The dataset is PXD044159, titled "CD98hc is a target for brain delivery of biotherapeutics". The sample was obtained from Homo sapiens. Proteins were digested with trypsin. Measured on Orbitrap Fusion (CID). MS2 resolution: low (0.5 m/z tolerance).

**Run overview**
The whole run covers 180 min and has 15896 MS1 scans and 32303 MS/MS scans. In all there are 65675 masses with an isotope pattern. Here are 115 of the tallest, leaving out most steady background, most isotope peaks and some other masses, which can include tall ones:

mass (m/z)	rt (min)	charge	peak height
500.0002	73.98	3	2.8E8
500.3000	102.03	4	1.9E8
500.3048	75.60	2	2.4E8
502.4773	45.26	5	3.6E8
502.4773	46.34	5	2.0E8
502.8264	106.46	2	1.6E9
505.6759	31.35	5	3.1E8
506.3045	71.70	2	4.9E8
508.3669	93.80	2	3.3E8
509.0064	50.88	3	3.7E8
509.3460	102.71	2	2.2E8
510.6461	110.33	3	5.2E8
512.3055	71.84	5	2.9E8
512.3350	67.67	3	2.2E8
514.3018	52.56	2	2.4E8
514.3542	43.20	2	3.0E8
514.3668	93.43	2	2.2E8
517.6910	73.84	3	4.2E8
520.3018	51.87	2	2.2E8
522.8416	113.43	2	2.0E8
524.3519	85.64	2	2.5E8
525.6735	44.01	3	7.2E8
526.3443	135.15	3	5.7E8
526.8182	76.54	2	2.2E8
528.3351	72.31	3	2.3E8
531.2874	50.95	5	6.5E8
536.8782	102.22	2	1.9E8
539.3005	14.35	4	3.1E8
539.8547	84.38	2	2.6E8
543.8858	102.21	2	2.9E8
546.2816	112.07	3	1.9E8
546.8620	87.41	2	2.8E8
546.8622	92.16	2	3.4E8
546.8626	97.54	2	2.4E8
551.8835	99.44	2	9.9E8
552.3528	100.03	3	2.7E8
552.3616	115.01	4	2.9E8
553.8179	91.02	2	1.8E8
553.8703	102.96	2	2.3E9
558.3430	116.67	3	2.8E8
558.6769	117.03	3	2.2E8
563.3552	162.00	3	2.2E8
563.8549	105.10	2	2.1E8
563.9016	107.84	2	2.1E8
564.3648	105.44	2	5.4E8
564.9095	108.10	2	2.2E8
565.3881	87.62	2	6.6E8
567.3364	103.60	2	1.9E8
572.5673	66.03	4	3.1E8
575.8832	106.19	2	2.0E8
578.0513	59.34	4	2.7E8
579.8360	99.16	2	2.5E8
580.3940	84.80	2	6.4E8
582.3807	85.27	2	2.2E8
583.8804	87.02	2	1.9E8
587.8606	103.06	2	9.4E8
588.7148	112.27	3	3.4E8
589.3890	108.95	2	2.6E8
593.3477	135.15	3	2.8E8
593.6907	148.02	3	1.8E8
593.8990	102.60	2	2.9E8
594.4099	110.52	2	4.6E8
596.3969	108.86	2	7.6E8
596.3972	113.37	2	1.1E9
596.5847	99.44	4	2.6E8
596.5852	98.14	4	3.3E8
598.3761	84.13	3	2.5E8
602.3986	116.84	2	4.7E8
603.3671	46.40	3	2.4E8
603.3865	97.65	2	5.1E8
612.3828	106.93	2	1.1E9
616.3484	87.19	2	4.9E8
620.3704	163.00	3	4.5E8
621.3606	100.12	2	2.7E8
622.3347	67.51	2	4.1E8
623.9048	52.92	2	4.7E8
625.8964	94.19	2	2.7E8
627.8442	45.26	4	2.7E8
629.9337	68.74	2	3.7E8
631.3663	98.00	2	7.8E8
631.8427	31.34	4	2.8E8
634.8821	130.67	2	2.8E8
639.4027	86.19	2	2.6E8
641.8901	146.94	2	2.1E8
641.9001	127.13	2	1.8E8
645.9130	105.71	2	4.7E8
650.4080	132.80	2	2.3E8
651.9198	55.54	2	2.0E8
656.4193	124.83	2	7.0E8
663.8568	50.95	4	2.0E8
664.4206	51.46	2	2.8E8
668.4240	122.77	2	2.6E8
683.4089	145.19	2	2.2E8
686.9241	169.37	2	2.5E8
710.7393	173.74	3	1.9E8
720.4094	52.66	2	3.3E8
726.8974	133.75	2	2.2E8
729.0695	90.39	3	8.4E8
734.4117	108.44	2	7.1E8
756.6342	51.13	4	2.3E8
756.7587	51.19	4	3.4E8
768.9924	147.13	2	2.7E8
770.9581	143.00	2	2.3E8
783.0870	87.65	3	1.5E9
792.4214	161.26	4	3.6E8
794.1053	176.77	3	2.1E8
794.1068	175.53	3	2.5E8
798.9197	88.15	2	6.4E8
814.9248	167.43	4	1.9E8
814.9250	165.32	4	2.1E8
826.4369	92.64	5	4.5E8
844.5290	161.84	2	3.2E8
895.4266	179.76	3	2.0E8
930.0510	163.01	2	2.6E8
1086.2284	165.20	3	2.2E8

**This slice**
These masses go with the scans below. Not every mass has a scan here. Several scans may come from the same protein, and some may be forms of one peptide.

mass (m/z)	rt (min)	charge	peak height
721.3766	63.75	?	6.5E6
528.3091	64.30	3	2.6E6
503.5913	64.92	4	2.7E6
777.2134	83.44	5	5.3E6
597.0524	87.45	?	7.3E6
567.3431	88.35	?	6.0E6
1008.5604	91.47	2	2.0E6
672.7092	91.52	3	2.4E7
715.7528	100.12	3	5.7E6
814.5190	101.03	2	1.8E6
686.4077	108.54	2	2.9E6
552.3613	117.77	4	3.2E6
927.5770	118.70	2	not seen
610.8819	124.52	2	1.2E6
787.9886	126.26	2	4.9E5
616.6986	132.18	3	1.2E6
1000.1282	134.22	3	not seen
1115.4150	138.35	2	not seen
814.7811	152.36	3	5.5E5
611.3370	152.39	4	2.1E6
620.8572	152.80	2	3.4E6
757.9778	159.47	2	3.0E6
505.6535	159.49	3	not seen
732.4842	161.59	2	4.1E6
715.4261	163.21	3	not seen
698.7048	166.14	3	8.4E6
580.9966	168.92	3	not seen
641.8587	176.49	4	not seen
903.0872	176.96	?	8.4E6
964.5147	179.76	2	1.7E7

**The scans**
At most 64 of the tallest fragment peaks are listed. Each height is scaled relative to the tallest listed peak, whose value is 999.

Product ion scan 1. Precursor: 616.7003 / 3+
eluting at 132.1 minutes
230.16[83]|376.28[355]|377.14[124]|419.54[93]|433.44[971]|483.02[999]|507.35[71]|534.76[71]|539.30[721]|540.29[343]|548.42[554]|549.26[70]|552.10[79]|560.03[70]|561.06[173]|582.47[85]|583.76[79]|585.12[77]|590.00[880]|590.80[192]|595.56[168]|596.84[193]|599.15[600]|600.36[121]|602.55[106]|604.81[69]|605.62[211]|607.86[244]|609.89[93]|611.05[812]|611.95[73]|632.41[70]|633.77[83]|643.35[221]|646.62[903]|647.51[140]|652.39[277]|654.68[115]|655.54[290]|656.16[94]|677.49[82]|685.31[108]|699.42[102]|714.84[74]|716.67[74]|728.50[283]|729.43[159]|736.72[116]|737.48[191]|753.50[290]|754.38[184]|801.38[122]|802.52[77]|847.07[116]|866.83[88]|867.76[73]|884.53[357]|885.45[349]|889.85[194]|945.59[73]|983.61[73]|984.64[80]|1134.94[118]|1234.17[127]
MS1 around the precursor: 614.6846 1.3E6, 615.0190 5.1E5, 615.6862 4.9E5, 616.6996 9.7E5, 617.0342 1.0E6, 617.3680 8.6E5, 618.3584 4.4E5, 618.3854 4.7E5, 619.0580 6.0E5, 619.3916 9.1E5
Peak labels: {"376.28": "y1 +K[+229.1629]", "539.30": "y2 +Y", "652.39": "y3 +L", "753.50": "y4 +T", "884.53": "y5 +M", "983.61": "y6 +V", "561.06": "y7(2+) +H", "596.84": "y8(2+) +A", "728.50": "b5", "433.44": "b6(2+) +H", "483.02": "b7(2+) +V", "548.42": "b8(2+) +M", "599.15": "b9(2+) +T", "655.54": "b10(2+) +L", "590.00": "b9-H2O(2+)", "646.62": "b10-H2O(2+)", "611.05": "p-H2O(3+)", "377.14": "y1 isotope", "540.29": "y2 isotope", "729.43": "b5 isotope", "754.38": "y4 isotope"}
Rank 1: [+229.1629]-LSNLAHVMTLYK[+229.1629]
P(correct): 99%
Competing matches: nothing close
Source protein: Protein furry homolog (FRY, Q5TBA9)

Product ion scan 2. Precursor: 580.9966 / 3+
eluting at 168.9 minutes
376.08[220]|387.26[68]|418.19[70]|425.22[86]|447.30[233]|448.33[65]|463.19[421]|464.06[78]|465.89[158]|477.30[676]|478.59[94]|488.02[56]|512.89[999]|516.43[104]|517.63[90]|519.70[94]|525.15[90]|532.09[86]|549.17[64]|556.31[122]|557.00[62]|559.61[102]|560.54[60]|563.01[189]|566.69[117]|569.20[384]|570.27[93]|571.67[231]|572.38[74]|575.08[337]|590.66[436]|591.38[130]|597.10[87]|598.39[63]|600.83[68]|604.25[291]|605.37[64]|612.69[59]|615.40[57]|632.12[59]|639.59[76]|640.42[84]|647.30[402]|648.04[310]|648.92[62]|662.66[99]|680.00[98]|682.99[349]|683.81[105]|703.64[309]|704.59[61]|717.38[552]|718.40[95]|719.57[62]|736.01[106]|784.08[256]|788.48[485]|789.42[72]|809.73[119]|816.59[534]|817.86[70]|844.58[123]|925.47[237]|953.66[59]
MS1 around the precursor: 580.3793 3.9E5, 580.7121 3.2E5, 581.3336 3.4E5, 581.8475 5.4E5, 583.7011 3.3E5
Peak labels: {"418.19": "y3 +QDR", "604.25": "y4 +W", "717.38": "y5 +L", "788.48": "y6 +A", "925.47": "y7 +H", "463.19": "y7(2+)", "519.70": "y8(2+) +L", "556.31": "b4", "703.64": "b5 +F", "816.59": "b6 +L", "953.66": "b7 +H", "477.30": "b7(2+)", "512.89": "b8(2+) +A", "569.20": "b9(2+) +L", "662.66": "b10(2+) +W", "784.08": "b12(2+) +QD", "575.08": "p-H2O(3+)", "605.37": "y4 isotope", "704.59": "b5 isotope", "718.40": "y5 isotope", "789.42": "y6 isotope"}
Rank 1: [+229.1629]-AAIAFLHALWQDR
P(correct): 99%
Competing matches: nothing close
Source protein: Nucleoporin NUP188 (NUP188, Q5SRE5)

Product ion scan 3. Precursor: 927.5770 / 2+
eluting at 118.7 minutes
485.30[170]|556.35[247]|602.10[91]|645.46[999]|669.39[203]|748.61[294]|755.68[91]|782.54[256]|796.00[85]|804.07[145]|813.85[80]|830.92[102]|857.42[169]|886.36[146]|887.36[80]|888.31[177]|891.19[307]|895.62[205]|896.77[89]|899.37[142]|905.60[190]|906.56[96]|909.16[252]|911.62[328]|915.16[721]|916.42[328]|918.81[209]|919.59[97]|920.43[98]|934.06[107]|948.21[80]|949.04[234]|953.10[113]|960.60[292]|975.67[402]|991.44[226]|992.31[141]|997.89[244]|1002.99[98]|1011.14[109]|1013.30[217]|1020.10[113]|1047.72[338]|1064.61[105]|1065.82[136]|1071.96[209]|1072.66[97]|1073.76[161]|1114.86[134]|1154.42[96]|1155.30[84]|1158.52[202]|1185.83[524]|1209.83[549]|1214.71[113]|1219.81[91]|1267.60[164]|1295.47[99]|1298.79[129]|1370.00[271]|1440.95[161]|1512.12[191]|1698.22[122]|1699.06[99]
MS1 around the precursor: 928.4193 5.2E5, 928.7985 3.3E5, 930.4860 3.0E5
Peak labels: {"645.46": "y3 +LRK[+229.1629]", "857.42": "y5 +PD", "1072.66": "y7 +NT", "1185.83": "y8 +L", "1298.79": "y9 +I", "1370.00": "y10 +A", "1440.95": "y11 +A", "1512.12": "y12 +A", "485.30": "b3 +[+229.1629]-IAA", "556.35": "b4 +A", "669.39": "b5 +I", "782.54": "b6 +L", "997.89": "b8 +NT", "1209.83": "b10 +PD", "918.81": "p-H2O(2+)"}
Rank 1: [+229.1629]-IAAAILNTPDLRK[+229.1629]
P(correct): 90%
Competing matches: nothing close
Source protein: Aspartate aminotransferase, mitochondrial (GOT2, P00505)

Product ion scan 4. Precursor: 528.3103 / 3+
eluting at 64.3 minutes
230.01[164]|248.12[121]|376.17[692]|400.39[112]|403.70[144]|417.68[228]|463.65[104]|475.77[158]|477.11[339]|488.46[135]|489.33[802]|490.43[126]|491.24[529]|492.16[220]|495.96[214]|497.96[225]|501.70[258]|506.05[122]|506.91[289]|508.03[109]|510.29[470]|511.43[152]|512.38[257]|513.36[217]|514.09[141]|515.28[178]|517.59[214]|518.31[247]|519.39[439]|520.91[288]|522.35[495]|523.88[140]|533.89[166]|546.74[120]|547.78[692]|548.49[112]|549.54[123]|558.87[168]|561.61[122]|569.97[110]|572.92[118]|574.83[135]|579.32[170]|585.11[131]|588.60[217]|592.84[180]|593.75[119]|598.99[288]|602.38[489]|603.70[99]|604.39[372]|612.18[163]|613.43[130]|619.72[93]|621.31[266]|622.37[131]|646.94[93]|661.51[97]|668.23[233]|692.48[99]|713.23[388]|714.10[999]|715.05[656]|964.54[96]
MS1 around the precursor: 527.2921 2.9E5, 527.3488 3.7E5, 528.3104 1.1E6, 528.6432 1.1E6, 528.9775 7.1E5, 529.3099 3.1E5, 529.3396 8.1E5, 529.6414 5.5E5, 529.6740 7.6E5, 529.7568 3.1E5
Peak labels: {"376.17": "y1 +K[+229.1629]", "489.33": "y2 +I", "602.38": "y3 +L", "417.68": "b5(2+)", "491.24": "b6(2+) +F", "547.78": "b7(2+) +L", "604.39": "b8(2+) +I", "522.35": "p-H2O(3+)", "490.43": "y2 isotope"}
Rank 1: [+229.1629]-RNC[+57.0215]SSFLIK[+229.1629]
P(correct): 98%
Competing matches: nothing close
Source protein: Large ribosomal subunit protein eL28 (RPL28, P46779)

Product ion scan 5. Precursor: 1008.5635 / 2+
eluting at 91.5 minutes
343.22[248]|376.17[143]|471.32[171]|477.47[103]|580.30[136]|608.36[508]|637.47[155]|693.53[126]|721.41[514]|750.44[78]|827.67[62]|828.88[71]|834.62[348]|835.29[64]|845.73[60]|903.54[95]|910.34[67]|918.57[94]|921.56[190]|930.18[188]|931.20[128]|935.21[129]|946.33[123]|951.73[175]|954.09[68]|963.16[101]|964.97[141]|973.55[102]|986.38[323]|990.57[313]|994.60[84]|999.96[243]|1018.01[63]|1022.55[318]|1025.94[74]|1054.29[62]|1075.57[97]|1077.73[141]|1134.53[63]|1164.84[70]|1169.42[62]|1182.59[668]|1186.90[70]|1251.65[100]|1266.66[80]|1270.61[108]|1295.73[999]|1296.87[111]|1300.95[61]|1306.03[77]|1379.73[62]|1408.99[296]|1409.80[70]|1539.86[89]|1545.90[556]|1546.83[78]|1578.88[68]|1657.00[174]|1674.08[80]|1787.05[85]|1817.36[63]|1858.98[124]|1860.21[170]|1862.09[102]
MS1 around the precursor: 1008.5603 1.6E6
Peak labels: {"376.17": "y1 +K[+229.1629]", "477.47": "y2 +T", "637.47": "y3 +C[+57.0215]", "750.44": "y4 +L", "921.56": "y6 +GN", "1022.55": "y7 +T", "1182.59": "y8 +C[+57.0215]", "1295.73": "y9 +L", "1408.99": "y10 +I", "1545.90": "y11 +H", "1674.08": "y12 +Q", "343.22": "b1 +[+229.1629]-I", "471.32": "b2 +Q", "608.36": "b3 +H", "721.41": "b4 +I", "834.62": "b5 +L", "994.60": "b6 +C[+57.0215]", "1266.66": "b9 +TGN", "1379.73": "b10 +L", "1539.86": "b11 +C[+57.0215]", "903.54": "y6-H2O", "1657.00": "y12-NH3", "1077.73": "b7-H2O", "1134.53": "b8-H2O", "580.30": "a3", "693.53": "a4", "1296.87": "y9 isotope", "1409.80": "y10 isotope", "1546.83": "y11 isotope"}
Rank 1: [+229.1629]-IQHILC[+57.0215]TGNLC[+57.0215]TK[+229.1629]
P(correct): 99%
Competing matches: nothing close
Source protein: Vacuolar protein sorting-associated protein 29 (VPS29, Q9UBQ0)

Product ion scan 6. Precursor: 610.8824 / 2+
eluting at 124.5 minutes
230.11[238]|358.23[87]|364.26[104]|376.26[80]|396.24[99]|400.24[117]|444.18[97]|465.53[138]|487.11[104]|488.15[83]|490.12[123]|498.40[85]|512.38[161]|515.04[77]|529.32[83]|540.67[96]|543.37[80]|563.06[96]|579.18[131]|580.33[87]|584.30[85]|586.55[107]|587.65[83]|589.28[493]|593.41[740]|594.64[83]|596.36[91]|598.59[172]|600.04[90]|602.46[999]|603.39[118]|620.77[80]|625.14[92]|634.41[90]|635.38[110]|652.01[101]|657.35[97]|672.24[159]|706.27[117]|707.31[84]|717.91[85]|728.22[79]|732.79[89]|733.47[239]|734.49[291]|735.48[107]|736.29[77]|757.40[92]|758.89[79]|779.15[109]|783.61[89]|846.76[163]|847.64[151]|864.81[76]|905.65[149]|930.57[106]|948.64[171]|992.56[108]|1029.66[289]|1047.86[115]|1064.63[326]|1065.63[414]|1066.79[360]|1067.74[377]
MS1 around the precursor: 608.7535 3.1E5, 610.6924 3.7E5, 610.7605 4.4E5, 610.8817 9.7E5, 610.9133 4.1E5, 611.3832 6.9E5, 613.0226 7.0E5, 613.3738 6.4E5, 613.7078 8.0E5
Peak labels: {"734.49": "y6", "634.41": "b4", "733.47": "b5 +V", "846.76": "b6 +L", "358.23": "y3-NH3", "735.48": "y6 isotope"}
Rank 1: [+229.1629]-SGLFVLTVR
P(correct): 98%
Competing matches: nothing close
Source protein: PDZ domain-containing protein 2 (PDZD2, O15018)

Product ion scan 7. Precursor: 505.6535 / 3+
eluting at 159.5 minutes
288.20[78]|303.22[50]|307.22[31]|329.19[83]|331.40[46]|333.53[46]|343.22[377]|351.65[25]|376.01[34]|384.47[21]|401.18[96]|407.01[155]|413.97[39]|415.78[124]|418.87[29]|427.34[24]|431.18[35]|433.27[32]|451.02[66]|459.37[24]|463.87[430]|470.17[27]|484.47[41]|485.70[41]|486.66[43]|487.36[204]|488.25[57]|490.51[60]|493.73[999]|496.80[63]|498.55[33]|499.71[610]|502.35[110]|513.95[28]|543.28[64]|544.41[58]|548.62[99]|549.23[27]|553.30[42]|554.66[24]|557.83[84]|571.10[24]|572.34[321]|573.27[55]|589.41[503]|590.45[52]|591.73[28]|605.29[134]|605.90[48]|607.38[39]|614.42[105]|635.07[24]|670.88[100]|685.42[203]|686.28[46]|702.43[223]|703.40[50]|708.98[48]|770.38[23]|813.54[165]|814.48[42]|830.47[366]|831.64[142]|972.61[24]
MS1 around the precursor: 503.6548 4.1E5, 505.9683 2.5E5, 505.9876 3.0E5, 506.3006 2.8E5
Peak labels: {"288.20": "y2 +LR", "401.18": "y3 +L", "502.35": "y4 +T", "589.41": "y5 +S", "702.43": "y6 +L", "830.47": "y7 +Q", "415.78": "y7(2+)", "459.37": "b2 +[+229.1629]-TQ", "572.34": "b3 +L", "685.42": "b4 +I", "813.54": "b5 +Q", "463.87": "b6(2+) +L", "557.83": "b8(2+) +ST", "614.42": "b9(2+) +L", "670.88": "b10(2+) +L", "605.29": "b9-H2O(2+)", "303.22": "a1", "407.01": "y7-H2O(2+) or b5(2+)", "499.71": "p-H2O(3+)", "573.27": "b3 isotope", "590.45": "y5 isotope", "686.28": "b4 isotope", "703.40": "y6 isotope", "814.48": "b5 isotope", "831.64": "y7 isotope"}
Rank 1: [+229.1629]-TQLIQLSTLLR
P(correct): 99%
Competing matches: nothing close
Source protein: TBC1 domain family member 15 (TBC1D15, Q8TC07)

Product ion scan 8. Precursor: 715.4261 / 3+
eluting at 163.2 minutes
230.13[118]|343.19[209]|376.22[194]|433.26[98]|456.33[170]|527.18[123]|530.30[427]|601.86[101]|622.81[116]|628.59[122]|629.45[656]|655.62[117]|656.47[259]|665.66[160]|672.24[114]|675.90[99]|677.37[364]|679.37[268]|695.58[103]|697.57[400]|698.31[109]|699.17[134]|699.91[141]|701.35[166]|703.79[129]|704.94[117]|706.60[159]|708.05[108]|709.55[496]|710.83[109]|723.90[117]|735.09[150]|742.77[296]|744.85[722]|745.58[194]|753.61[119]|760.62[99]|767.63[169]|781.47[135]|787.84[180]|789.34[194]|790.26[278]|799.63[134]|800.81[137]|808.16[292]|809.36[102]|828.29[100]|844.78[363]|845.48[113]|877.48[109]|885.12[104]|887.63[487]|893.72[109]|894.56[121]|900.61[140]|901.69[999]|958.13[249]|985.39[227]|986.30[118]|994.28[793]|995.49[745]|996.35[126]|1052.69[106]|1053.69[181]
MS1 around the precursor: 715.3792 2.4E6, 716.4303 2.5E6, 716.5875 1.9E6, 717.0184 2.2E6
Peak labels: {"376.22": "y1 +K[+229.1629]", "433.26": "y2 +G", "530.30": "y3 +P", "677.37": "y4 +F", "887.63": "y6 +PI", "622.81": "y9(2+) +SNR", "679.37": "y10(2+) +L", "744.85": "y11(2+) +M", "844.78": "y13(2+) +AE", "901.69": "y14(2+) +L", "343.19": "b1 +[+229.1629]-I", "456.33": "b2 +L", "656.47": "b4 +AE", "629.45": "b9(2+)", "808.16": "b12(2+) +PIF", "885.12": "b14(2+) +PG", "709.55": "p-H2O(3+)"}
Rank 1: [+229.1629]-ILAEMLSNRPIFPGK[+229.1629]
P(correct): 99%
Competing matches: nothing close
Source protein: Mitogen-activated protein kinase 1 (MAPK1, P28482) (or a close relative)

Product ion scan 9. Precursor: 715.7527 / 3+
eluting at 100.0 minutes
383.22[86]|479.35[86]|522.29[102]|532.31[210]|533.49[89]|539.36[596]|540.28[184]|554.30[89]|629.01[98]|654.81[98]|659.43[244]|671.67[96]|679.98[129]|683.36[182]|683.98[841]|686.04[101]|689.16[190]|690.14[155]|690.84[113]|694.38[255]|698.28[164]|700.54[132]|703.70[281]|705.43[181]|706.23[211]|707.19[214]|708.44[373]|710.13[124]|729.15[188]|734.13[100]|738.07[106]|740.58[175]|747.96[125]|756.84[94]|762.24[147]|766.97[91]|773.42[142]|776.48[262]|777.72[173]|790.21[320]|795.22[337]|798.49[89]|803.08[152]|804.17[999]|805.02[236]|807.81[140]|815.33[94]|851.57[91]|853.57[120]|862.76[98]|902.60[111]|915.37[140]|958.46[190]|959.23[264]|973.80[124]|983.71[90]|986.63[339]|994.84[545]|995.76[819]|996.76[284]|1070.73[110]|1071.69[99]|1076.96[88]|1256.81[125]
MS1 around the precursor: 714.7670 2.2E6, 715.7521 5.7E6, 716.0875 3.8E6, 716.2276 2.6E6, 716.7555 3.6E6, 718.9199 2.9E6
Peak labels: {"539.36": "y5", "983.71": "y7 +SK[+229.1629]", "1070.73": "y8 +S", "1256.81": "y10 +SV", "629.01": "y10(2+)", "807.81": "y13(2+) +PFL", "915.37": "y16(2+) +GAS", "532.31": "b4", "776.48": "b6 +PF", "804.17": "b12(2+)", "522.29": "y5-NH3", "795.22": "b12-H2O(2+)", "533.49": "b4 isotope", "540.28": "y5 isotope"}
Rank 1: [+229.1629]-SGASPFLSVSSK[+229.1629]PPIGR
P(correct): 99%
Competing matches: nothing close
Source protein: PDZ domain-containing protein 2 (PDZD2, O15018)

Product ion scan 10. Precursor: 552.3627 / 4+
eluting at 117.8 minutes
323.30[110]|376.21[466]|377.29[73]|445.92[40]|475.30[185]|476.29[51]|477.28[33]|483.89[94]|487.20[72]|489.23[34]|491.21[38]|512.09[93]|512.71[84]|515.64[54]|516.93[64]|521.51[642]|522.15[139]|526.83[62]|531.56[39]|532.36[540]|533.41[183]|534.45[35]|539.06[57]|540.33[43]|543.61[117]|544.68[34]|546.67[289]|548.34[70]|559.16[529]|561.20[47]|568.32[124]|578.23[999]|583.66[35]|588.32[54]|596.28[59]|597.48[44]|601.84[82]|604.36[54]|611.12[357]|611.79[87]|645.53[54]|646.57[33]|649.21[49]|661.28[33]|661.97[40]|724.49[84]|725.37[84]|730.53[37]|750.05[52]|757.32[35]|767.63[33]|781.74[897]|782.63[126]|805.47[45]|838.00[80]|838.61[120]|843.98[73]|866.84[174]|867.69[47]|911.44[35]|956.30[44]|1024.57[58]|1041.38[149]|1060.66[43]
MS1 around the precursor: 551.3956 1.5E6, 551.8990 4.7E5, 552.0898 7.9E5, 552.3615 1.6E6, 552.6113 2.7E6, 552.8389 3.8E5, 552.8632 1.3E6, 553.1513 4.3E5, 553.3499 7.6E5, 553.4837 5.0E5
Peak labels: none
Rank 1: unknown

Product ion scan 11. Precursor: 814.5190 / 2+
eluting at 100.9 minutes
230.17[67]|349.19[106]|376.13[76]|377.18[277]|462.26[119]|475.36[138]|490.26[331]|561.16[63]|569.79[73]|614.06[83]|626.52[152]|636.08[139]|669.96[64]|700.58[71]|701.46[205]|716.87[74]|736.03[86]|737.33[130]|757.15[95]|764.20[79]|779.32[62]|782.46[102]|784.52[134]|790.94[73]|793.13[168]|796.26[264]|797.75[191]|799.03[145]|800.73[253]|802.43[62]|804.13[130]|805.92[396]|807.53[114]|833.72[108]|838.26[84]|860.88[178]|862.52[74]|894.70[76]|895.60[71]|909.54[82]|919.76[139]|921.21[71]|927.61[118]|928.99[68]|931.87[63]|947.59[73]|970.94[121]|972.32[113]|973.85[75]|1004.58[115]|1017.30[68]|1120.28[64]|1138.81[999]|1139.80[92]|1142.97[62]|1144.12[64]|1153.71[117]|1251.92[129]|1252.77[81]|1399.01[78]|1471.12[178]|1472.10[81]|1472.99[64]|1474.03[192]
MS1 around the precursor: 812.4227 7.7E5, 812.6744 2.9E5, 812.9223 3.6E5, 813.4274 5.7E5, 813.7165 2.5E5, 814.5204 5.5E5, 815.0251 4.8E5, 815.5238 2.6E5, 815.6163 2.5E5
Peak labels: {"475.36": "y2 +VK[+229.1629]", "701.46": "y4 +PE", "1138.81": "y8", "569.79": "y8(2+)", "1251.92": "y9 +I", "626.52": "y9(2+)", "377.18": "b1 +[+229.1629]-F", "490.26": "b2 +I", "700.58": "b4 +PL", "927.61": "b6 +AR", "1153.71": "b8 +PE", "909.54": "b6-H2O", "349.19": "a1", "462.26": "a2", "805.92": "p-H2O(2+)", "1139.80": "y8 isotope"}
Rank 1: [+229.1629]-FIPLARPEVK[+229.1629]
P(correct): 98%
Competing matches: nothing close
Source protein: Deoxynucleoside triphosphate triphosphohydrolase SAMHD1 (SAMHD1, Q9Y3Z3)

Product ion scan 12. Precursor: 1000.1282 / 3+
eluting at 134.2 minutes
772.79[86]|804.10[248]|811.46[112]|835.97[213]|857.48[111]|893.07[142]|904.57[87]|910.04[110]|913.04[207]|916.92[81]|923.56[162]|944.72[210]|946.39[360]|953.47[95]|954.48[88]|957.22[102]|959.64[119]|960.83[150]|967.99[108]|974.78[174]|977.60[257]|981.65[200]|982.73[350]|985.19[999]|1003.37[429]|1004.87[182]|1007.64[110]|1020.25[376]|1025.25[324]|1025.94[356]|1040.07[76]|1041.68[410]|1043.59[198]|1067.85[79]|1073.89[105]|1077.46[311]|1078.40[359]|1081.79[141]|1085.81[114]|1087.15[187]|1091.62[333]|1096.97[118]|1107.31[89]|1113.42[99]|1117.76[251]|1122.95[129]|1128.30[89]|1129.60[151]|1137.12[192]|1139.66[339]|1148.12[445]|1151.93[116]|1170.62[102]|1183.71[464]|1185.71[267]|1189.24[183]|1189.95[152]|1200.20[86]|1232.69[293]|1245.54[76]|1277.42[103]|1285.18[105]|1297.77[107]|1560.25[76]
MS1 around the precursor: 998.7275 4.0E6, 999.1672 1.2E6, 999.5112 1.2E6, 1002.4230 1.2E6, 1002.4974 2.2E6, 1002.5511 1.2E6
Peak labels: none
Rank 1: no peptide assigned

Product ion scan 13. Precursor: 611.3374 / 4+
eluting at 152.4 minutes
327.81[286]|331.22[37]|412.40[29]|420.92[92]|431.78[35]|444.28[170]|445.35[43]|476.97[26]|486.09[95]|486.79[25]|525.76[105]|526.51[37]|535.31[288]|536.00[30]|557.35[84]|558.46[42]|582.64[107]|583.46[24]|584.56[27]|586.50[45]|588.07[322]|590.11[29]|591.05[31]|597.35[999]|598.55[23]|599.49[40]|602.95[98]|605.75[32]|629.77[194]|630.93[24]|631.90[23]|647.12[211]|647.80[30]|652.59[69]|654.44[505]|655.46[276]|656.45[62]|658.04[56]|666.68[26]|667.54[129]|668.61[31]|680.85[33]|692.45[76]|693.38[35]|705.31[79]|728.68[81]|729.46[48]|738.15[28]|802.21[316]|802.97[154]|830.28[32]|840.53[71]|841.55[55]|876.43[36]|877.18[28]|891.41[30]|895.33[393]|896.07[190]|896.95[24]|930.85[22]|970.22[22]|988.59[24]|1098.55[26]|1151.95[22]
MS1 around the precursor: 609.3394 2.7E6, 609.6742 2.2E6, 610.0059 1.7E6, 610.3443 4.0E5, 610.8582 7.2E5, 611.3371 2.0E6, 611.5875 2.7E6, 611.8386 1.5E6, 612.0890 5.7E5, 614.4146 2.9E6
Peak labels: {"444.28": "y4", "557.35": "y5 +L", "654.44": "y6 +P", "327.81": "y6(2+)", "840.53": "y7 +W", "420.92": "y7(2+)", "692.45": "b4", "647.12": "b9(2+)", "728.68": "b10(2+) +Y", "486.09": "b10(3+)", "802.21": "b11(2+) +F", "535.31": "b11(3+)", "895.33": "b12(2+) +W", "597.35": "b12(3+)", "445.35": "y4 isotope", "558.46": "y5 isotope", "655.46": "y6 isotope", "693.38": "b4 isotope"}
Rank 1: [+229.1629]-EEGFPIRPHYFWPLLVGR
P(correct): 95%
Competing matches: nothing close
Source protein: Leucine-rich PPR motif-containing protein, mitochondrial (LRPPRC, P42704)

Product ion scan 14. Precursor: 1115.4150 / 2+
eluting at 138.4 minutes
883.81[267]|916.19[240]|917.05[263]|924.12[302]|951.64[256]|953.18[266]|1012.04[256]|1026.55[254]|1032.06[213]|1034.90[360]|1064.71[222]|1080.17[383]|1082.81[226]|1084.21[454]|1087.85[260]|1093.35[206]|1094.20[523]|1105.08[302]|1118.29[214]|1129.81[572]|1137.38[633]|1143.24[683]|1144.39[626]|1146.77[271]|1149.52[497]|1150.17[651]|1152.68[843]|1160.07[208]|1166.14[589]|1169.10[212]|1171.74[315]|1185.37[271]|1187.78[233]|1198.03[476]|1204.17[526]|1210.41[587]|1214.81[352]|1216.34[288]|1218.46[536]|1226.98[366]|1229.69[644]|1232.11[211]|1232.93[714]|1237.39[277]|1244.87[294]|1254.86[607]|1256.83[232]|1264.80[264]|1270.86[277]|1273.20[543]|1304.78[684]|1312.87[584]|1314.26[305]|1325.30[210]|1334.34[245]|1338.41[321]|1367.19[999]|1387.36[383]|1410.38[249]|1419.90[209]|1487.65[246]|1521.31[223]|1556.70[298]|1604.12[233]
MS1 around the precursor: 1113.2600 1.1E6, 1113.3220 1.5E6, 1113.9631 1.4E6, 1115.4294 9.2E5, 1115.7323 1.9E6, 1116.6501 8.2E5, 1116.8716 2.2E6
Peak labels: none
Rank 1: no peptide assigned

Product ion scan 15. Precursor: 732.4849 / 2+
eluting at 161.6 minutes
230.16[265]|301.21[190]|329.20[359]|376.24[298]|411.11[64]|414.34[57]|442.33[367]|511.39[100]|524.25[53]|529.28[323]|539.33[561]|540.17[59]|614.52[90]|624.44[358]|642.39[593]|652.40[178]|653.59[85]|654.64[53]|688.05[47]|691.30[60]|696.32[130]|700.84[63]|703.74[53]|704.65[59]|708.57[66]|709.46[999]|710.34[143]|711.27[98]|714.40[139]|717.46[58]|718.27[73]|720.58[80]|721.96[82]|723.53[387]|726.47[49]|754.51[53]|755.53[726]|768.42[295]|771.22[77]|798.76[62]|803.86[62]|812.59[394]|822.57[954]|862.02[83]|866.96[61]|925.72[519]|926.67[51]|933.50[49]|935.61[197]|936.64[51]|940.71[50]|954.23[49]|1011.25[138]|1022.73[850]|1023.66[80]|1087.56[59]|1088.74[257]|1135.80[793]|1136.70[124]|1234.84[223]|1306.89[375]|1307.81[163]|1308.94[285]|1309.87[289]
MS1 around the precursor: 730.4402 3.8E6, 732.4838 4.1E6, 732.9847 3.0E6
Peak labels: {"376.24": "y1 +K[+229.1629]", "539.33": "y2 +Y", "652.40": "y3 +L", "709.46": "y4 +G", "822.57": "y5 +I", "935.61": "y6 +I", "1022.73": "y7 +S", "1135.80": "y8 +I", "329.20": "b1 +[+229.1629]-V", "442.33": "b2 +I", "529.28": "b3 +S", "642.39": "b4 +I", "755.53": "b5 +I", "812.59": "b6 +G", "925.72": "b7 +L", "1088.74": "b8 +Y", "511.39": "b3-H2O", "624.44": "b4-H2O", "301.21": "a1", "414.34": "a2", "723.53": "p-H2O(2+)", "540.17": "y2 isotope", "653.59": "y3 isotope", "710.34": "y4 isotope", "926.67": "b7 isotope", "936.64": "y6 isotope", "1023.66": "y7 isotope", "1136.70": "y8 isotope"}
Rank 1: [+229.1629]-VISIIGLYK[+229.1629]
P(correct): 99%
Competing matches: nothing close
Source protein: PDZ domain-containing protein 2 (PDZD2, O15018)

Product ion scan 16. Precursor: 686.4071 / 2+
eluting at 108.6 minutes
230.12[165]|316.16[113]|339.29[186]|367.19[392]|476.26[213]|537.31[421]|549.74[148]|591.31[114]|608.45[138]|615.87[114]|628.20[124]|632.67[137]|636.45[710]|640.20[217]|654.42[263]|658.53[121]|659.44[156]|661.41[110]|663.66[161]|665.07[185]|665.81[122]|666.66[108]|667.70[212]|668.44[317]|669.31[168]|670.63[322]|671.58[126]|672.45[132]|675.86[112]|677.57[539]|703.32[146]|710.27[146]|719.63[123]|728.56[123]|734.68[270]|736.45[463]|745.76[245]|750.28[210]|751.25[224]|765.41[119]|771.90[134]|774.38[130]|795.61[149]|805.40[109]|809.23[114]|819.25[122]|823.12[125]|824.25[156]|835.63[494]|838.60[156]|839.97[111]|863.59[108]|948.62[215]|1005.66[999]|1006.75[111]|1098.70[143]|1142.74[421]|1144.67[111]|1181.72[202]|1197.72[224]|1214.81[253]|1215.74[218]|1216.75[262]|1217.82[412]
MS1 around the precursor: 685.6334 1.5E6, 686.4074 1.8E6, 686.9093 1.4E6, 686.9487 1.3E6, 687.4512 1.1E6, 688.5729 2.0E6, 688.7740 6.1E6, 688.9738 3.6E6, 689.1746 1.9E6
Peak labels: {"736.45": "y6", "835.63": "y7 +V", "948.62": "y8 +L", "1005.66": "y9 +G", "367.19": "b1 +[+229.1629]-H", "537.31": "b3 +GL", "636.45": "b4 +V", "1098.70": "b8", "1197.72": "b9 +V", "339.29": "a1", "608.45": "a4", "677.57": "p-H2O(2+)", "1006.75": "y9 isotope"}
Rank 1: [+229.1629]-HGLVPFAFVR
P(correct): 99%
Competing matches: nothing close
Source protein: Serine/arginine-rich splicing factor 9 (SRSF9, Q13242)

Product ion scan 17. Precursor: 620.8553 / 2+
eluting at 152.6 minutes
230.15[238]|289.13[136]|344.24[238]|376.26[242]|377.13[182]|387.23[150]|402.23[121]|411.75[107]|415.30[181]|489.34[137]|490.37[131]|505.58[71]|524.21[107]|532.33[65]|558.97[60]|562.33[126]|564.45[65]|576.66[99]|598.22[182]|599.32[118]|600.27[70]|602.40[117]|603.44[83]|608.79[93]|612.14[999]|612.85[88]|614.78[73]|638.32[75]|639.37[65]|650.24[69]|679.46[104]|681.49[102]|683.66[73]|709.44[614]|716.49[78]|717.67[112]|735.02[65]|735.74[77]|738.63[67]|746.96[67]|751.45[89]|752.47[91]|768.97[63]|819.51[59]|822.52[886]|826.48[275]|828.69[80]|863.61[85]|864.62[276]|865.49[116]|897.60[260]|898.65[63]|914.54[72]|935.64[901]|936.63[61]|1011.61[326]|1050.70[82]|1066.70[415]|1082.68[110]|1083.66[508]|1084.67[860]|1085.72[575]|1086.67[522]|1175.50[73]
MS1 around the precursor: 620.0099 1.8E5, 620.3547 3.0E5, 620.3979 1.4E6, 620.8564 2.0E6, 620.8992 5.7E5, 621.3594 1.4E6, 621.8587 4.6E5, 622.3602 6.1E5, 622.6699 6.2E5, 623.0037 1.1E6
Peak labels: {"532.33": "y4", "679.46": "y5 +F", "826.48": "y6 +F", "897.60": "y7 +A", "344.24": "b1 +[+229.1629]-N", "415.30": "b2 +A", "562.33": "b3 +F", "709.44": "b4 +F", "822.52": "b5 +L", "935.64": "b6 +L", "1066.70": "b7 +M", "289.13": "y2-NH3", "402.23": "y3-NH3", "387.23": "a2", "612.14": "p-H2O(2+)", "898.65": "y7 isotope", "936.63": "b6 isotope"}
Rank 1: [+229.1629]-NAFFLLMR
P(correct): 99%
Competing matches: nothing close
Source protein: Choline transporter-like protein 2 (SLC44A2, Q8IWA5)

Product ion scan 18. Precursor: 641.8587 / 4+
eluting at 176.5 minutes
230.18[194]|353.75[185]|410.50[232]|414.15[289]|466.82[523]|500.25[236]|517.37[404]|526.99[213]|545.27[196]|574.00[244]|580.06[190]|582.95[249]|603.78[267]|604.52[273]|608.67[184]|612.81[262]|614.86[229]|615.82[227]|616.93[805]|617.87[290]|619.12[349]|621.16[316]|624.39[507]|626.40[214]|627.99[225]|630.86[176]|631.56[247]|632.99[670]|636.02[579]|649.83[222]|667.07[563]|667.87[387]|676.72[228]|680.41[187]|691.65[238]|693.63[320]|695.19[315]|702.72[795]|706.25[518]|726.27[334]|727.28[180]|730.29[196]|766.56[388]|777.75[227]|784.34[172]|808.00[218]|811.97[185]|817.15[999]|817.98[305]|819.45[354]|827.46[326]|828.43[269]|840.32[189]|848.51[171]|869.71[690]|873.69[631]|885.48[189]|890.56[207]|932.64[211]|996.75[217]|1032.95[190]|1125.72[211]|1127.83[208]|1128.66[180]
Peak labels: {"500.25": "y4", "730.29": "y6 +VM", "827.46": "y7 +P", "667.07": "y12(2+)", "702.72": "y13(2+) +A", "766.56": "y14(2+) +Q", "817.15": "y15(2+) +T", "545.27": "y15(3+)", "873.69": "y16(2+) +I", "582.95": "y16(3+)", "706.25": "b6", "353.75": "b6(2+)", "819.45": "b7 +L", "410.50": "b7(2+)", "932.64": "b8 +I", "466.82": "b8(2+)", "517.37": "b9(2+) +T", "784.34": "b14(2+)", "869.71": "b16(2+) +VA", "1032.95": "b19(2+) +PVM"}
Rank 1: HDLINLLITQATPHVAPVMPLDR
P(correct): 99%
Competing matches: nothing close
Source protein: GPI inositol-deacylase (PGAP1, Q75T13)

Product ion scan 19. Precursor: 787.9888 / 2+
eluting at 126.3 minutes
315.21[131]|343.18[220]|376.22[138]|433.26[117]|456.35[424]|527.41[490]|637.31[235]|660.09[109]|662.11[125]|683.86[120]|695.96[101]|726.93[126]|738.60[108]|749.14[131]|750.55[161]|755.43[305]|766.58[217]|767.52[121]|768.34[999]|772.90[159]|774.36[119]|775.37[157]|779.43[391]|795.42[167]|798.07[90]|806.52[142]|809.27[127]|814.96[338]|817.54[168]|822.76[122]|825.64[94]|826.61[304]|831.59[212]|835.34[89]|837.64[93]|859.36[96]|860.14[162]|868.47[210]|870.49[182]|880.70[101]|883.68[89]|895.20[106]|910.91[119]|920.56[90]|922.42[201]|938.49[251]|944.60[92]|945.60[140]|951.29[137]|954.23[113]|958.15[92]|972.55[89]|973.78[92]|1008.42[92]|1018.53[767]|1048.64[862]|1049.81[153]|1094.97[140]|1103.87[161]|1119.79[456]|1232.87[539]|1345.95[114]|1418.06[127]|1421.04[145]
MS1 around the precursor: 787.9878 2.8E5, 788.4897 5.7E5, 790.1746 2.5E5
Peak labels: {"376.22": "y1 +K[+229.1629]", "433.26": "y2 +G", "637.31": "y4 +GF", "750.55": "y5 +I", "837.64": "y6 +S", "1048.64": "y8 +PN", "1119.79": "y9 +A", "1232.87": "y10 +I", "343.18": "b1 +[+229.1629]-I", "456.35": "b2 +I", "527.41": "b3 +A", "738.60": "b5 +PN", "825.64": "b6 +S", "938.49": "b7 +I", "920.56": "b7-H2O", "315.21": "a1", "779.43": "p-H2O(2+)", "1049.81": "y8 isotope"}
Rank 1: [+229.1629]-IIAPNSIGFGK[+229.1629]
P(correct): 99%
Competing matches: nothing close
Source protein: Transforming growth factor beta receptor type 3 (TGFBR3, Q03167)

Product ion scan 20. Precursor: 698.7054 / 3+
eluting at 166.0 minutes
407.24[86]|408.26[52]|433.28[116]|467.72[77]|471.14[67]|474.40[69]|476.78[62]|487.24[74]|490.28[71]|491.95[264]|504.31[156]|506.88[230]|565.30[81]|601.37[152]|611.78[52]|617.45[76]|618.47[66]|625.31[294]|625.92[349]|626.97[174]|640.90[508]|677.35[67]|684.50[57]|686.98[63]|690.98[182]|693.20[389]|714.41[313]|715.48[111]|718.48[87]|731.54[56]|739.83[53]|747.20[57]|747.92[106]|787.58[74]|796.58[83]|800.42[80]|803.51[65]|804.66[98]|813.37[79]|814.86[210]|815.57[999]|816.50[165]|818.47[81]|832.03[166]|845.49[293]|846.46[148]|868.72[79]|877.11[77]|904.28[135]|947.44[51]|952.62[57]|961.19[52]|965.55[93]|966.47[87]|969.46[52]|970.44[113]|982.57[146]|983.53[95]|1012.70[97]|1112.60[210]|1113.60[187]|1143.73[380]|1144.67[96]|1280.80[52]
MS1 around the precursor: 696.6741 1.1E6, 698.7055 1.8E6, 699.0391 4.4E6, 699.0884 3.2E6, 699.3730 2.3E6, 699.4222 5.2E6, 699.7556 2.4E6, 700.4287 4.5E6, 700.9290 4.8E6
Peak labels: {"487.24": "y5", "601.37": "y6 +N", "714.41": "y7 +L", "845.49": "y8 +M", "982.57": "y9 +H", "491.95": "y9(2+)", "565.30": "y10(2+) +F", "731.54": "b5", "818.47": "b6 +S", "965.55": "b7 +F", "1112.60": "b8 +F", "625.31": "b9(2+) +H", "690.98": "b10(2+) +M", "804.66": "b12(2+) +LN", "868.72": "b14(2+) +GA", "904.28": "b15(2+) +A", "800.42": "b6-H2O", "947.44": "b7-H2O", "715.48": "y7 isotope", "846.46": "y8 isotope", "983.53": "y9 isotope", "1113.60": "b8 isotope"}
Rank 1: [+229.1629]-DTTALSFFHMLNGAALR
P(correct): 99%
Competing matches: nothing close
Source protein: Leucine-rich PPR motif-containing protein, mitochondrial (LRPPRC, P42704)

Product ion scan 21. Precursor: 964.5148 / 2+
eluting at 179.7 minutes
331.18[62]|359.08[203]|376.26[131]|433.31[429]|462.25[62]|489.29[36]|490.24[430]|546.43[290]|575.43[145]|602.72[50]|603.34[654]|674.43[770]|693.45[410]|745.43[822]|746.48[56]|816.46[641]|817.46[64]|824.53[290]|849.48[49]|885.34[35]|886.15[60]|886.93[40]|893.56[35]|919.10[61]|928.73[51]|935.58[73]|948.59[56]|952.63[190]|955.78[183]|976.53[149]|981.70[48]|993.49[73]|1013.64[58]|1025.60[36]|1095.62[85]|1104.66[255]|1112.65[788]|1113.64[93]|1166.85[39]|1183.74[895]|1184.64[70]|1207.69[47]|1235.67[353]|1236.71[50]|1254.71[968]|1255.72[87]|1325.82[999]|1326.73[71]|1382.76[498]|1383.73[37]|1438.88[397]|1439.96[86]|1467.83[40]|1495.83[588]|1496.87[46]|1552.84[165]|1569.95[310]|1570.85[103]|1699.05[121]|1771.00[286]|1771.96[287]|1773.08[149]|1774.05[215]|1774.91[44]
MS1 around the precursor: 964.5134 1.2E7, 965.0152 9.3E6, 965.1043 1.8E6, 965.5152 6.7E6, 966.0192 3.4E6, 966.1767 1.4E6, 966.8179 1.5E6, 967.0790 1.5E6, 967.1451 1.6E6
Peak labels: {"376.26": "y1 +K[+229.1629]", "433.31": "y2 +G", "546.43": "y3 +L", "693.45": "y4 +F", "824.53": "y5 +M", "952.63": "y6 +Q", "1112.65": "y7 +C[+57.0215]", "1183.74": "y8 +A", "1254.71": "y9 +A", "1325.82": "y10 +A", "1438.88": "y11 +L", "1569.95": "y12 +M", "359.08": "b1 +[+229.1629]-E", "490.24": "b2 +M", "603.34": "b3 +L", "674.43": "b4 +A", "745.43": "b5 +A", "816.46": "b6 +A", "976.53": "b7 +C[+57.0215]", "1104.66": "b8 +Q", "1235.67": "b9 +M", "1382.76": "b10 +F", "1495.83": "b11 +L", "1552.84": "b12 +G", "935.58": "y6-NH3", "1095.62": "y7-NH3", "331.18": "a1", "462.25": "a2", "575.43": "a3", "948.59": "a7", "1207.69": "a9", "1467.83": "a11", "955.78": "p-H2O(2+)", "746.48": "b5 isotope", "817.46": "b6 isotope", "1113.64": "y7 isotope", "1184.64": "y8 isotope", "1255.72": "y9 isotope", "1326.73": "y10 isotope", "1383.73": "b10 isotope", "1439.96": "y11 isotope", "1496.87": "b11 isotope", "1570.85": "y12 isotope"}
Rank 1: [+229.1629]-EMLAAAC[+57.0215]QMFLGK[+229.1629]
P(correct): 99%
Competing matches: nothing close
Source protein: Flotillin-1 (FLOT1, O75955)

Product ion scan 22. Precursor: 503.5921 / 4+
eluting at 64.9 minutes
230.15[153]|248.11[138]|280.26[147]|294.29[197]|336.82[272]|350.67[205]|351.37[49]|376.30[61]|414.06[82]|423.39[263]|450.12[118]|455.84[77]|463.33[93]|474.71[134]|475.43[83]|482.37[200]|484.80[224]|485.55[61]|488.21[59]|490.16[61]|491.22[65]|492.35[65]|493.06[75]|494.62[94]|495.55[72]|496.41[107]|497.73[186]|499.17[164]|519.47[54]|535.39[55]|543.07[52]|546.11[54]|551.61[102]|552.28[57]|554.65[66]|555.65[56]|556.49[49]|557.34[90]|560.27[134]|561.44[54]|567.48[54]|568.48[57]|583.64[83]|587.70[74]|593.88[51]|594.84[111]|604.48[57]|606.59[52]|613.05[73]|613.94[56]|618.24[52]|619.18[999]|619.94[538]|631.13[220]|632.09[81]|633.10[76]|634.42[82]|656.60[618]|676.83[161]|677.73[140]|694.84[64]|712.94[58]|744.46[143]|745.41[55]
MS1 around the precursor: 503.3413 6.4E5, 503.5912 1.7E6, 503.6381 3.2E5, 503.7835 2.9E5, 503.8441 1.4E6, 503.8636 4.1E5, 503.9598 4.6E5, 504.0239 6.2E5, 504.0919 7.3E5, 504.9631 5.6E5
Peak labels: {"376.30": "y1 +K[+229.1629]", "463.33": "y2 +S", "560.27": "y3 +P", "744.46": "y5 +PS", "551.61": "y6(2+) +K[+229.1629]", "656.60": "y8(2+) +PL", "712.94": "y9(2+) +I", "294.29": "b1(2+) +[+229.1629]-K[+229.1629]", "634.42": "b5(2+)", "499.17": "p-H2O(4+)", "561.44": "y3 isotope", "745.41": "y5 isotope"}
Rank 1: [+229.1629]-K[+229.1629]IPLK[+229.1629]PSPSK[+229.1629]
P(correct): 98%
Competing matches: nothing close
Source protein: Phosphatidylinositol 4-phosphate 5-kinase type-1 alpha (PIP5K1A, Q99755) (or a close relative)

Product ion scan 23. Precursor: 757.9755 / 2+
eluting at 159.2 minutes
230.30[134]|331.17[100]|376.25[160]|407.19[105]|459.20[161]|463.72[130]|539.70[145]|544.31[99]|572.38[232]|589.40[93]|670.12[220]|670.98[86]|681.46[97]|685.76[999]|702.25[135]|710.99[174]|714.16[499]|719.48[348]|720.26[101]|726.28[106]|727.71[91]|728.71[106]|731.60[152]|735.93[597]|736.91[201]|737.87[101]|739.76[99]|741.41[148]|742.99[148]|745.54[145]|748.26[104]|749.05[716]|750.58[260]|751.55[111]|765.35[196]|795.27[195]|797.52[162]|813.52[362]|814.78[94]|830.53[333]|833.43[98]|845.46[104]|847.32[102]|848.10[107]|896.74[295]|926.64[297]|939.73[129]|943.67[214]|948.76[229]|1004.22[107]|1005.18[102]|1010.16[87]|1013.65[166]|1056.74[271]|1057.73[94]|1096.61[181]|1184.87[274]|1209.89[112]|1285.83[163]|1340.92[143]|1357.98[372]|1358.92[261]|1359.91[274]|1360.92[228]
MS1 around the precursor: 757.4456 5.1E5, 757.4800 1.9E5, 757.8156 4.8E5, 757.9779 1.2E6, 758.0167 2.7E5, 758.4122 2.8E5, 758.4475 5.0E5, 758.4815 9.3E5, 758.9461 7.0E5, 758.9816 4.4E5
Same neutral mass as scan 7, at another charge and at about the same time. Shared peaks include scan 7's b2, b3, b5, y5 and y7.
Peak labels: {"589.40": "y5", "830.53": "y7 +QL", "943.67": "y8 +I", "1056.74": "y9 +L", "1184.87": "y10 +Q", "331.17": "b1 +[+229.1629]-T", "459.20": "b2 +Q", "572.38": "b3 +L", "813.52": "b5 +IQ", "926.64": "b6 +L", "1013.65": "b7 +S", "1340.92": "b10 +TLL", "1096.61": "b8-H2O", "749.05": "p-H2O(2+)", "1057.73": "y9 isotope"}
Rank 1: [+229.1629]-TQLIQLSTLLR
P(correct): 99%
Competing matches: nothing close
Source protein: TBC1 domain family member 15 (TBC1D15, Q8TC07)

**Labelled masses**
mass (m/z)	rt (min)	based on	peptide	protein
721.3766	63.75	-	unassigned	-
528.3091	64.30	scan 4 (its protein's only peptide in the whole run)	[+229.1629]-RNC[+57.0215]SSFLIK[+229.1629]	RPL28 (rests on one peptide)
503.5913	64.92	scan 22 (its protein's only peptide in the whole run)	[+229.1629]-K[+229.1629]IPLK[+229.1629]PSPSK[+229.1629]	PIP5K1A (or a close relative) (rests on one peptide)
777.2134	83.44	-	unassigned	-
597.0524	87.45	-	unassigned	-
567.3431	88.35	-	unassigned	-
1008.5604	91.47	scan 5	[+229.1629]-IQHILC[+57.0215]TGNLC[+57.0215]TK[+229.1629]	VPS29
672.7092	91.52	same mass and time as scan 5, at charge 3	[+229.1629]-IQHILC[+57.0215]TGNLC[+57.0215]TK[+229.1629]	VPS29
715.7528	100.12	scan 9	[+229.1629]-SGASPFLSVSSK[+229.1629]PPIGR	PDZD2
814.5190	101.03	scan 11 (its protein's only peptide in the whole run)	[+229.1629]-FIPLARPEVK[+229.1629]	SAMHD1 (rests on one peptide)
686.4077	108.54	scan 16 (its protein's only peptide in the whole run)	[+229.1629]-HGLVPFAFVR	SRSF9 (rests on one peptide)
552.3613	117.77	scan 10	unassigned	-
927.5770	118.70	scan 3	[+229.1629]-IAAAILNTPDLRK[+229.1629]	GOT2
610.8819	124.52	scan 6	[+229.1629]-SGLFVLTVR	PDZD2
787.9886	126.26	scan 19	[+229.1629]-IIAPNSIGFGK[+229.1629]	TGFBR3
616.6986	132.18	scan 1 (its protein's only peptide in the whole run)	[+229.1629]-LSNLAHVMTLYK[+229.1629]	FRY (rests on one peptide)
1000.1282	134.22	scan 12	unassigned	-
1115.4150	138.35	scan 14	unassigned	-
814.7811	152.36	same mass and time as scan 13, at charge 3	[+229.1629]-EEGFPIRPHYFWPLLVGR	LRPPRC
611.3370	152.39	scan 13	[+229.1629]-EEGFPIRPHYFWPLLVGR	LRPPRC
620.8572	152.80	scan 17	[+229.1629]-NAFFLLMR	SLC44A2
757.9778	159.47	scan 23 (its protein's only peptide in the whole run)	[+229.1629]-TQLIQLSTLLR	TBC1D15 (rests on one peptide)
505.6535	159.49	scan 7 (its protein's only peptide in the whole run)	[+229.1629]-TQLIQLSTLLR	TBC1D15 (rests on one peptide)
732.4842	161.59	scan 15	[+229.1629]-VISIIGLYK[+229.1629]	PDZD2
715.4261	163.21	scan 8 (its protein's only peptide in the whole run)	[+229.1629]-ILAEMLSNRPIFPGK[+229.1629]	MAPK1 (or a close relative) (rests on one peptide)
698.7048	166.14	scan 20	[+229.1629]-DTTALSFFHMLNGAALR	LRPPRC
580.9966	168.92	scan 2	[+229.1629]-AAIAFLHALWQDR	NUP188
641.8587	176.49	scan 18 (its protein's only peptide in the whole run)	HDLINLLITQATPHVAPVMPLDR	PGAP1 (rests on one peptide)
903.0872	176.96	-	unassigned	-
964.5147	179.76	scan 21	[+229.1629]-EMLAAAC[+57.0215]QMFLGK[+229.1629]	FLOT1

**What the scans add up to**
- Scans 6, 9 and 15: 3 peptides of PDZ domain-containing protein 2 (PDZD2, O15018). These scans cover residues 583-591, 662-670 and 2355-2371 of its 2839 residues.
- Scans 13 and 20: 2 peptides of Leucine-rich PPR motif-containing protein, mitochondrial (LRPPRC, P42704). These scans cover residues 432-449 and 783-799 of its 1394 residues.